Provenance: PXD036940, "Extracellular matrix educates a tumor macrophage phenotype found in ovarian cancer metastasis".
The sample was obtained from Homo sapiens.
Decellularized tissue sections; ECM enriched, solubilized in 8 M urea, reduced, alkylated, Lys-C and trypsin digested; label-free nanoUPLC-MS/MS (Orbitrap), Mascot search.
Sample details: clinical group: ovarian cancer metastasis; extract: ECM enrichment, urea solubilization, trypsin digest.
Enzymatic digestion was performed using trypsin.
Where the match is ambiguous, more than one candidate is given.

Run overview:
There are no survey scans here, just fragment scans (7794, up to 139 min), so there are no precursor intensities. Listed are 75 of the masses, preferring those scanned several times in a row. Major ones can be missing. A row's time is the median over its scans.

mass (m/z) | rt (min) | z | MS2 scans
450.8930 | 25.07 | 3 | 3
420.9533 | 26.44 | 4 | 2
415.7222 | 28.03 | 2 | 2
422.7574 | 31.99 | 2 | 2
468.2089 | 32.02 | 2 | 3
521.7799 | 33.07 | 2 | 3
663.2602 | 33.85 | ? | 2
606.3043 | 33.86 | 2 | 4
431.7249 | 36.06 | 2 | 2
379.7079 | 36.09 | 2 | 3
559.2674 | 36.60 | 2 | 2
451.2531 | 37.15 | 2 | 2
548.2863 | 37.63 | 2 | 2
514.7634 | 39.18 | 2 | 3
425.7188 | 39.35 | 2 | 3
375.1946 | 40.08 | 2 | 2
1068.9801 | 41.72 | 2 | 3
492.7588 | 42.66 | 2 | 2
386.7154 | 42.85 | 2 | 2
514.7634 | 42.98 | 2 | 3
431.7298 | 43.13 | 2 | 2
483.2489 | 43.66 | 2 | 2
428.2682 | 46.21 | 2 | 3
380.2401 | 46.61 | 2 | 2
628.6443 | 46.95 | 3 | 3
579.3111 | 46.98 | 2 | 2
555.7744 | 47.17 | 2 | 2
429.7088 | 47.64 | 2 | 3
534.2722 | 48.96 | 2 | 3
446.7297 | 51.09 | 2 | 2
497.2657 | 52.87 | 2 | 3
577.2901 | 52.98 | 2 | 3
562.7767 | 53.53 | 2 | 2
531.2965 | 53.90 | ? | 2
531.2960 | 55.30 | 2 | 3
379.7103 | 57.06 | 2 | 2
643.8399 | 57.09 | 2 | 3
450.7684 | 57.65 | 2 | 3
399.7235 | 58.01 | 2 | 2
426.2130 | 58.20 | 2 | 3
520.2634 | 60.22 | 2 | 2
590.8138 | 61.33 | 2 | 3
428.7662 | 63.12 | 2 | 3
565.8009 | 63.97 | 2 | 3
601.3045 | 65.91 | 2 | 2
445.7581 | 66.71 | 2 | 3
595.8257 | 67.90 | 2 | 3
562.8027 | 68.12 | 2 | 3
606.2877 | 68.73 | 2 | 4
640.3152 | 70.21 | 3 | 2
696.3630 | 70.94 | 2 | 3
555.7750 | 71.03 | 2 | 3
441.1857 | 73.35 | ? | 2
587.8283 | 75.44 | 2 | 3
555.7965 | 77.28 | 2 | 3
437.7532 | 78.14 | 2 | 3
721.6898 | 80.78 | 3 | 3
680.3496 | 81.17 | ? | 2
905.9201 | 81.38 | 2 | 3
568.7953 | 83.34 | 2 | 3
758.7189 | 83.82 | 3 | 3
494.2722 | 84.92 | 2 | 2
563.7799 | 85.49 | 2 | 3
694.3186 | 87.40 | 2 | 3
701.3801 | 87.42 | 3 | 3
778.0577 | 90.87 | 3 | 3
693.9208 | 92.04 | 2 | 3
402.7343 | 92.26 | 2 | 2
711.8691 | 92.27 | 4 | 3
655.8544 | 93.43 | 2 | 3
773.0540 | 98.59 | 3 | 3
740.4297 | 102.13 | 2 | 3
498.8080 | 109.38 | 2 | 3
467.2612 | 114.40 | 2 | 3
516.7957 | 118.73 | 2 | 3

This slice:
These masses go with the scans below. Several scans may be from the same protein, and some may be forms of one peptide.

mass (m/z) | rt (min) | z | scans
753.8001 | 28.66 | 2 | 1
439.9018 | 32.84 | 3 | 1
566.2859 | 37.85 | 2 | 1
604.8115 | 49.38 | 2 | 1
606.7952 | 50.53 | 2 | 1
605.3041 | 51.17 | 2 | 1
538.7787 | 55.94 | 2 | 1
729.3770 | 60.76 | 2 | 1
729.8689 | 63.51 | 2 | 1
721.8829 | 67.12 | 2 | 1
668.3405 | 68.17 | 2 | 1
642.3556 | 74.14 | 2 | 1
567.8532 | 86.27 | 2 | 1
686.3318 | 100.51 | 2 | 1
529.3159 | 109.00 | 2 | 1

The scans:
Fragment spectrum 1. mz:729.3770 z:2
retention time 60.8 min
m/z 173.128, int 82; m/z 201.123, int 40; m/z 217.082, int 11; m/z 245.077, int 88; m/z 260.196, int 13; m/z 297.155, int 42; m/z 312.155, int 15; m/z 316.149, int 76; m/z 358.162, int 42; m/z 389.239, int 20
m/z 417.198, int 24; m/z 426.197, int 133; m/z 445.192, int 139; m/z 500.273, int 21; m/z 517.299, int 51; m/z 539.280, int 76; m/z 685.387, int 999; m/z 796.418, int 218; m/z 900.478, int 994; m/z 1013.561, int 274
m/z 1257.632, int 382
Annotated peaks:
685.387  y6
900.478  y8
1257.632  y11
1013.561  y9
796.418  y7-NH3
445.192  b4
426.197  internal PAQE
245.077  internal DE
173.128  a2
316.149  b3
539.280  internal PAQEL
517.299  y4
297.155  internal QPA
358.162  internal LDE
201.123  b2
417.198  a4
500.273  y4-NH3
389.239  y3
260.196  y2
217.082  internal DE-CO
Proposed sequence: SLDEISQPAQELK - 0.99

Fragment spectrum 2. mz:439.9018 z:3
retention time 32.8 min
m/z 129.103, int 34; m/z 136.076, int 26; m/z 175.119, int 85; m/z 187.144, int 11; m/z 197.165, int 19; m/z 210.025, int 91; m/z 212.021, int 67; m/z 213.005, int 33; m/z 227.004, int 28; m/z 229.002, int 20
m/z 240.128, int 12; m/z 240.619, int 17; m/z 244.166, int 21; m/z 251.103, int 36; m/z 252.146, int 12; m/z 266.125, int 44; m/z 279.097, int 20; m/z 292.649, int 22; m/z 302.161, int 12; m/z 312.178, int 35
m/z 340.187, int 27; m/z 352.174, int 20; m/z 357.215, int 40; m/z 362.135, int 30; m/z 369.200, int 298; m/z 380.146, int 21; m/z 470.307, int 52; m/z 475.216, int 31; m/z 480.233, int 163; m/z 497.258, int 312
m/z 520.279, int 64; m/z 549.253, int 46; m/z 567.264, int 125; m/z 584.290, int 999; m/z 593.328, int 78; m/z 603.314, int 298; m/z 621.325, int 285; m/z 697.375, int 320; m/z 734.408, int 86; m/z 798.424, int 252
Annotated peaks:
584.290  y5
697.375  y6
497.258  y4
369.200  y3
603.314  b5-H2O
621.325  b5
798.424  y7
480.233  y4-NH3
567.264  y5-NH3
734.408  b6
175.119  y1
593.328  a5
520.279  b4
357.215  b3
251.103  internal N[Deamidated]Y-CO
312.178  y2
362.135  internal N[Deamidated]YT-H2O
340.187  b3-NH3
136.076  imm. Y
292.649  y5^2
380.146  internal N[Deamidated]YT
279.097  internal N[Deamidated]Y
352.174  y3-NH3
240.619  y4-NH3^2
302.161  b5-H2O^2
Proposed sequence: KLN[Deamidated]YTLSQGHR - 0.95

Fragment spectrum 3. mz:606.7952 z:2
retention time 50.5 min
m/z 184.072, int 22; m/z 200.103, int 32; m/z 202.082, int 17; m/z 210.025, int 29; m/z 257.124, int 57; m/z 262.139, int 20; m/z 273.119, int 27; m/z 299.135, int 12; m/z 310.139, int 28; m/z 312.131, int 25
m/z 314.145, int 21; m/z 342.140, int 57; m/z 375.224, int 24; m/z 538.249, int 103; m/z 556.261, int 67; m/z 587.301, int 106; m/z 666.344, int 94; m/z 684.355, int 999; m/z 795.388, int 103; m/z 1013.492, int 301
Annotated peaks:
684.355  y6
1013.492  y10
587.301  y5
538.249  internal PPDID
795.388  y7-NH3
666.344  y6-H2O
257.124  b3
200.103  b2
310.139  internal PPD
273.119  internal GSQ
375.224  y3
184.072  internal GGS-H2O
314.145  b4
262.139  y2
202.082  internal GGS
Proposed sequence: [Carbamyl]-GVGGSQPPDIDK - 0.90

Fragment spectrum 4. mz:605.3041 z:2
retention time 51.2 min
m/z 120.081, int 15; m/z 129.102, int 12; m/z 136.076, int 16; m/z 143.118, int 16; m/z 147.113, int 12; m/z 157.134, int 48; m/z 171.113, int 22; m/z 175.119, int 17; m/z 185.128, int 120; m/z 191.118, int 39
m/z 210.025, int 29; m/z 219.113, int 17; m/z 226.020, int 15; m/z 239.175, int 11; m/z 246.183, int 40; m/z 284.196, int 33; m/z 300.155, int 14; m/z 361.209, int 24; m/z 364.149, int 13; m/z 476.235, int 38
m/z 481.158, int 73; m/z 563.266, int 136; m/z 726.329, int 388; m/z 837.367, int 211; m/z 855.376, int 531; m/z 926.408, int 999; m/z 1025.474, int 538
Annotated peaks:
926.408  y8
1025.474  y9
855.376  y7
726.329  y6
837.367  y7-H2O
563.266  y5
185.128  b2
481.158  internal YSDD
157.134  a2
246.183  y2
476.235  y4
284.196  b3
361.209  y3
171.113  internal AV
136.076  imm. Y
143.118  internal AV-CO
300.155  internal VAQ[Deamidated]
364.149  internal AQ[Deamidated]Y
147.113  y1
129.102  y1-H2O
Proposed sequence: IAVAQ[Deamidated]YSDDVK - 0.99

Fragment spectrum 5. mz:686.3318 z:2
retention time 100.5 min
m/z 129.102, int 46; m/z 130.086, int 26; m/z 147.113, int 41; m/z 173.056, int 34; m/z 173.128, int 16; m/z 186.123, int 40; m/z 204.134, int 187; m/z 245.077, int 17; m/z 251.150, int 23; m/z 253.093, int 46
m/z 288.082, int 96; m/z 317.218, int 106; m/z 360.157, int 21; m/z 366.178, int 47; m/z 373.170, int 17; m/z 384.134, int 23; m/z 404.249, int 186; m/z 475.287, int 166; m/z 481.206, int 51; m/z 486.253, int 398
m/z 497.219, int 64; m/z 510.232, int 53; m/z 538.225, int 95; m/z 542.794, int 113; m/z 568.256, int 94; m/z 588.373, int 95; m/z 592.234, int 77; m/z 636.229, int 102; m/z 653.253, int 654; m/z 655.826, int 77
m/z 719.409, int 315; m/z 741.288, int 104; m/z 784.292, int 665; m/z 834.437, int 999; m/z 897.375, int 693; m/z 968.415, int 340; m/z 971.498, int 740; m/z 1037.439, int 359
Annotated peaks:
834.437  y8
971.498  y9
897.375  b7
784.292  b6
653.253  b5
486.253  y9^2
1037.439  b9-H2O
968.415  b8
719.409  y7
204.134  y2
404.249  y4
475.287  y5
542.794  y10^2
317.218  y3
288.082  b2
588.373  y6
538.225  b4
497.219  internal LHDM
510.232  a4
481.206  internal DLHD
366.178  internal DLH
129.102  y1-H2O
253.093  internal HD
147.113  y1
186.123  y2-H2O
173.056  b1
130.086  y1-NH3
251.150  internal LH
384.134  internal HDM
360.157  internal DML
373.170  a3
Proposed sequence: [Carbamyl]-EDLHDMLASLGK - 0.90

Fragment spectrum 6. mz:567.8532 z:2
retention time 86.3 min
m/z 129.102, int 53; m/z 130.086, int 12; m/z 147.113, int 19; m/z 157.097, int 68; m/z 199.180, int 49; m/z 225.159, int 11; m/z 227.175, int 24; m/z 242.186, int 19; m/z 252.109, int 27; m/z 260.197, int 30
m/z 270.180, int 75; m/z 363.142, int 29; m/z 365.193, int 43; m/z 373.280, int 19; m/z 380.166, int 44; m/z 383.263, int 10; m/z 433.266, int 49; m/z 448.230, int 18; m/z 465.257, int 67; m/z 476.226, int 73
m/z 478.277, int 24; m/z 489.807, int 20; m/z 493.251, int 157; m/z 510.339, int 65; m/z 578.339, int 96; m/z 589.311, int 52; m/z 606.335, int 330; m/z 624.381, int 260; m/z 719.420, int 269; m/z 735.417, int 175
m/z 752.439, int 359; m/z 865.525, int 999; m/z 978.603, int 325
Annotated peaks:
865.525  y7
752.439  y6
978.603  y8
624.381  y5
735.417  y6-NH3
493.251  internal LQNH
270.180  b2
157.097  b1
510.339  y4
129.102  a1
433.266  y7^2
199.180  internal IL-CO
380.166  internal QNH
365.193  internal NHI
260.197  y2
252.109  internal NH
227.175  internal IL
478.277  internal NHIL
489.807  y8^2
373.280  y3
242.186  a2
147.113  y1
130.086  y1-NH3
383.263  b3
Proposed sequence: [Carbamyl]-LILQNHILK - 0.85

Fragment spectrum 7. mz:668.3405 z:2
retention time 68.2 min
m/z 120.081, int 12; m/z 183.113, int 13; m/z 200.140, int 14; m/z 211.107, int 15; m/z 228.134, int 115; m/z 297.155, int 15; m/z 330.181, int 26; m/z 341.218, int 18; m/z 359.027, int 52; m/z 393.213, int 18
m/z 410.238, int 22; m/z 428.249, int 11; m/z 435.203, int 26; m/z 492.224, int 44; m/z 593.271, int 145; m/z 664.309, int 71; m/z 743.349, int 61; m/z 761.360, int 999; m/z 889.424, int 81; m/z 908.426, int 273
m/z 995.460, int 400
Annotated peaks:
761.360  y7
995.460  y9
908.426  y8
593.271  y5
228.134  b2
664.309  y6
743.349  y7-H2O
492.224  y4
435.203  y3
410.238  b4-H2O
341.218  b3
211.107  b2-NH3
200.140  a2
120.081  imm. F
428.249  b4
Proposed sequence: LNISFPATGC[Carbamidomethyl]QK - 0.99

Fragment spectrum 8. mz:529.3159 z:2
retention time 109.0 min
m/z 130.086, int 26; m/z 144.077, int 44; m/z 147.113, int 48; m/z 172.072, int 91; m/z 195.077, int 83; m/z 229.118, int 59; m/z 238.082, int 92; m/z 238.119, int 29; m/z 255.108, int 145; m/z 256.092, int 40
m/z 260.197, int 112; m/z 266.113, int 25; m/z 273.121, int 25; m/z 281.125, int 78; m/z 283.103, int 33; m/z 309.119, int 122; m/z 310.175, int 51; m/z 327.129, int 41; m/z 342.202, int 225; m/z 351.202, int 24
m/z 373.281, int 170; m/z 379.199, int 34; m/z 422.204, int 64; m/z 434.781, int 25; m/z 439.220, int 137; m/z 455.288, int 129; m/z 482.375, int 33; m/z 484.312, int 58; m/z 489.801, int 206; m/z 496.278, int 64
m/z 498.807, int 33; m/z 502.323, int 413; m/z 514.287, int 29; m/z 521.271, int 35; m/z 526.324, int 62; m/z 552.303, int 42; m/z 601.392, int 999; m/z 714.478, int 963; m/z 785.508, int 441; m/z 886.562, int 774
Annotated peaks:
601.392  y5
714.478  y6
886.562  y8
785.508  y7
502.323  y4
342.202  internal LVE
373.281  y3
255.108  b2-H2O
455.288  internal LVEL
260.197  y2
172.072  b1
229.118  internal VE
484.312  y4-H2O
147.113  y1
144.077  a1
327.129  b3-NH3
256.092  b2-NH3
130.086  y1-NH3
434.781  y8-H2O^2
273.121  b2
Proposed sequence: [Carbamyl]-QTALVELLK - 0.90

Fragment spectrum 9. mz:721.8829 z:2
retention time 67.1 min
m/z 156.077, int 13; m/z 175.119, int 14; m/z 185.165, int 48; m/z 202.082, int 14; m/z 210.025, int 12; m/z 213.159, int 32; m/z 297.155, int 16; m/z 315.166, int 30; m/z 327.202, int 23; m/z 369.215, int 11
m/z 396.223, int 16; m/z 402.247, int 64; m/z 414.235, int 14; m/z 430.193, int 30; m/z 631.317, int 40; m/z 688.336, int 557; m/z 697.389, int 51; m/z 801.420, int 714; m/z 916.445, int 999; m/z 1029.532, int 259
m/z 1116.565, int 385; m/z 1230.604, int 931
Annotated peaks:
916.445  y8
1230.604  y11
801.420  y7
688.336  y6
1116.565  y10
1029.532  y9
402.247  y3
185.165  a2
631.317  y5
213.159  b2
430.193  internal NSLD
315.166  internal NSL
327.202  b3
396.223  b4-H2O
297.155  internal NSL-H2O
414.235  b4
175.119  y1
202.082  internal NS
Proposed sequence: LVNSLDIGNDNIR - 0.99

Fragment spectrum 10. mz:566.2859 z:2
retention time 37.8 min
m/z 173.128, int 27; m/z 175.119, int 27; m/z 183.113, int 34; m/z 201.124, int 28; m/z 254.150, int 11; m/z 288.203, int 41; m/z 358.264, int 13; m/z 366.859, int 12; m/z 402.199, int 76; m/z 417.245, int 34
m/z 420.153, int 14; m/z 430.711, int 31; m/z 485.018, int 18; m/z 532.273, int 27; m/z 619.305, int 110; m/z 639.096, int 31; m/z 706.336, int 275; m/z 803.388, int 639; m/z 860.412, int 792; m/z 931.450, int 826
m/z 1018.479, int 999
Annotated peaks:
1018.479  y10
931.450  y9
860.412  y8
803.388  y7
706.336  y6
619.305  y5
402.199  y7^2
288.203  y2
417.245  y3
183.113  b2-H2O
430.711  y8^2
201.124  b2
173.128  a2
175.119  y1
532.273  y4
254.150  b3-H2O
Proposed sequence: ISAGPSSDEIR - 0.99

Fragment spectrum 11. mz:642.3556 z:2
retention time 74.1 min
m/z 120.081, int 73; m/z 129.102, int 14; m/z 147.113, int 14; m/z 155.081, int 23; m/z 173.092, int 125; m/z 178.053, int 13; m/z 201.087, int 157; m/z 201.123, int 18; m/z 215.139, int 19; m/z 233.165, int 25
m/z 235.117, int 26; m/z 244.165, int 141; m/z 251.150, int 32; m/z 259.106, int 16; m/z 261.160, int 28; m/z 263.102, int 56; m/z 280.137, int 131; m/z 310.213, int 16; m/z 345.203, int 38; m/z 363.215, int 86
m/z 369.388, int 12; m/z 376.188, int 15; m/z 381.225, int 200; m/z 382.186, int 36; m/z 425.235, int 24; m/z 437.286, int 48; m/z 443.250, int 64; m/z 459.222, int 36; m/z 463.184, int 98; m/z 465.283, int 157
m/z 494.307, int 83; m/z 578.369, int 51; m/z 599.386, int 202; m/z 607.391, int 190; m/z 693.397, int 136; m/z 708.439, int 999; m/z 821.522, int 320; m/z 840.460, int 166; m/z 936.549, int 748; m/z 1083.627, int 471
Annotated peaks:
708.439  y6
936.549  y8
1083.627  y9
821.522  y7
381.225  y3
607.391  y5
465.283  internal TLIH
201.087  b2
244.165  y2
173.092  a2
463.184  b4
363.215  y3-H2O
494.307  y4
120.081  imm. F
443.250  internal N[Deamidated]ITL
263.102  internal FN[Deamidated]
251.150  internal IH
235.117  internal HP
215.139  internal IT
376.188  internal FN[Deamidated]I
147.113  y1
129.102  y1-H2O
Proposed sequence: AEFN[Deamidated]ITLIHPK - 0.99

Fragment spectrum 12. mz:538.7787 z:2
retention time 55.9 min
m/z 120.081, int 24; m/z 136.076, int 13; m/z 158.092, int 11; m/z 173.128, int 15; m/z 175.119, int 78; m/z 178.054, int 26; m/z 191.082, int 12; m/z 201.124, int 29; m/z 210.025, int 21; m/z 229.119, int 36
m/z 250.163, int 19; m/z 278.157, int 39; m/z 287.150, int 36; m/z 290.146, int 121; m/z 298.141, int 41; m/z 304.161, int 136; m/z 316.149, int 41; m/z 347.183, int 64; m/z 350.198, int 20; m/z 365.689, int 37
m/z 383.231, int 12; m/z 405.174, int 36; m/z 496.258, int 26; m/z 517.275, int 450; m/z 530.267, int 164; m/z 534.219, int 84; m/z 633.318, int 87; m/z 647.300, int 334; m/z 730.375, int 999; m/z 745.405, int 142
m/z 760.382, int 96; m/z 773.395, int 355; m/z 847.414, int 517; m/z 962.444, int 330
Annotated peaks:
730.375  y6
773.395  b6
530.267  p-NH3^2
304.161  y2
633.318  y5
175.119  y1
347.183  b2
365.689  y6^2
201.124  internal SL
120.081  imm. F
173.128  internal SL-CO
191.082  b1
158.092  y1-NH3
Proposed sequence: [Carbamyl]-FRPSLEER - 0.85

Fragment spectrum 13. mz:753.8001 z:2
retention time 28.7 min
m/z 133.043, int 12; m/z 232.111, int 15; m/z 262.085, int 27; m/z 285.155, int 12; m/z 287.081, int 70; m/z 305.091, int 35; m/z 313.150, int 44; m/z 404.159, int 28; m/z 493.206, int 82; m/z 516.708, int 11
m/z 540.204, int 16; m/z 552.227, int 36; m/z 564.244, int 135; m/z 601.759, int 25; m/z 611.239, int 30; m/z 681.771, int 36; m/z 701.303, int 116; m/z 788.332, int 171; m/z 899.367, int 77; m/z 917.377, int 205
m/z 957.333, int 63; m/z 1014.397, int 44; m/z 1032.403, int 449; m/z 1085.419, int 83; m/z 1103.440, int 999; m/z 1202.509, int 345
Annotated peaks:
1103.440  y10
1032.403  y9
1202.509  y11
917.377  y8
788.332  y7
564.244  y5
701.303  y6
493.206  y4
899.367  y8-H2O
287.081  b2-H2O
1014.397  b9
552.227  y10^2
681.771  y12^2
305.091  b2
404.159  b3
601.759  y11^2
133.043  imm. C(cam)
516.708  y9^2
Proposed sequence: [Carbamyl]-TC[Carbamidomethyl]VADESHAGC[Carbamidomethyl]EK - 0.85

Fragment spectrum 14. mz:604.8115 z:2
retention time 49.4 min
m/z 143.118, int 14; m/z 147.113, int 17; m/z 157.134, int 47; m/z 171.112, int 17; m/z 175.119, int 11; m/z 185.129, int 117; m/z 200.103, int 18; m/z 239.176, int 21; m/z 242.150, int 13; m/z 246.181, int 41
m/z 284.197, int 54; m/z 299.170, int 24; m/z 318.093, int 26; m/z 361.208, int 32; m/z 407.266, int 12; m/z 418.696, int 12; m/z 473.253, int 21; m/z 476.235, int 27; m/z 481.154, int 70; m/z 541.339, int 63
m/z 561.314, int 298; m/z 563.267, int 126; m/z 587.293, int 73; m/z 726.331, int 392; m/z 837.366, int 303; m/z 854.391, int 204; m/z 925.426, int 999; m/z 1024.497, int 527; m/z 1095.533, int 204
Against scan 4, the neutral mass is about 0.99 Da lighter. The peaks in common include that scan's b2, b3, y1, y2, y3, y4, y5 and y6. Moved by the same mass: that scan's y7 to 854.391, y8 to 925.426, y9 to 1024.497.
Annotated peaks:
925.426  y8
1024.497  y9
726.331  y6
837.366  y7-NH3
1095.533  y10
854.391  y7
563.267  y5
185.129  b2
481.154  internal YSDD
284.197  b3
157.134  a2
246.181  y2
361.208  y3
476.235  y4
318.093  internal SDD
299.170  internal VAQ
200.103  internal AQ
171.112  internal AV
147.113  y1
143.118  internal AV-CO
242.150  internal AVA
418.696  y7-H2O^2
Proposed sequence: IAVAQYSDDVK - 0.99

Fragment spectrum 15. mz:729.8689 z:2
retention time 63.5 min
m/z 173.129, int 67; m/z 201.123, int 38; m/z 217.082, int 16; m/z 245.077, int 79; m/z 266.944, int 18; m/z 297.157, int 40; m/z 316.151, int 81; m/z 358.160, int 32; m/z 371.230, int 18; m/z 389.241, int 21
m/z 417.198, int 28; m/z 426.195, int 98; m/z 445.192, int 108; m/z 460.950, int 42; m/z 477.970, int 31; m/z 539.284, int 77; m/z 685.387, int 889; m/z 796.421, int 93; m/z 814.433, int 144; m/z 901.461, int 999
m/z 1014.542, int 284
Compared with scan 1, this peptide measures about 0.98 Da heavier. The peaks in common include that scan's b2, b3, b4, y3 and y6. Moved by the same mass: that scan's y8 to 901.461, y9 to 1014.542.
Annotated peaks:
901.461  y8
685.387  y6
1014.542  y9
814.433  y7
445.192  b4
426.195  internal Q[Deamidated]PAQ
796.421  y7-H2O
316.151  b3
245.077  internal DE
539.284  internal PAQEL
173.129  a2
297.157  internal PAQ
201.123  b2
358.160  internal LDE
417.198  a4
389.241  y3
371.230  y3-H2O
217.082  internal SQ[Deamidated]
Proposed sequence: SLDEISQ[Deamidated]PAQELK - 0.99

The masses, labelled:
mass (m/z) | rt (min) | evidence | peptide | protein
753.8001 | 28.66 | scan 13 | [Carbamyl]-TC[Carbamidomethyl]VADESHAGC[Carbamidomethyl]EK | ALB of Bos taurus, a contaminant
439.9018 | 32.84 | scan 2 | KLN[Deamidated]YTLSQGHR | ANPEP
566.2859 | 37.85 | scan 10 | ISAGPSSDEIR | COL6A3
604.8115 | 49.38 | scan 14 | IAVAQYSDDVK | COL6A3
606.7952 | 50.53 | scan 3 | [Carbamyl]-GVGGSQPPDIDK | ANPEP
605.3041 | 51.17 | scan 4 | IAVAQ[Deamidated]YSDDVK | COL6A3
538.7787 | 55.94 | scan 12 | [Carbamyl]-FRPSLEER | CTNNA1 (or a close relative)
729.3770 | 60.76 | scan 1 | SLDEISQPAQELK | COL6A3
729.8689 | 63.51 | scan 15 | SLDEISQ[Deamidated]PAQELK | COL6A3
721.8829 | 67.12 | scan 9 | LVNSLDIGNDNIR | COL6A3
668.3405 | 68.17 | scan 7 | LNISFPATGC[Carbamidomethyl]QK | RPS6
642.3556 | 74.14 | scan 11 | AEFN[Deamidated]ITLIHPK | ANPEP
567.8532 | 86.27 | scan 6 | [Carbamyl]-LILQNHILK | POSTN
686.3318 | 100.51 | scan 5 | [Carbamyl]-EDLHDMLASLGK | MYL9 (or a close relative)
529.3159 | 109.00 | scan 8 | [Carbamyl]-QTALVELLK | ALB of Bos taurus, a contaminant

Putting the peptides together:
- Scans 1, 4, 9, 10, 14 and 15: 4 peptides of Collagen alpha-3(VI) chain (COL6A3, P12111). These scans cover residues 353-363, 561-573, 665-677 and 875-885 of its 3177 residues.
- Scans 2, 3 and 11: 3 peptides of Aminopeptidase N (ANPEP, P15144). These scans cover residues 126-136, 141-152 and 231-241 of its 967 residues.
- Scans 8 and 13: 2 peptides of Albumin (ALB, P02769, Bos taurus), a common contaminant. These scans cover residues 76-88 and 549-557 of its 607 residues.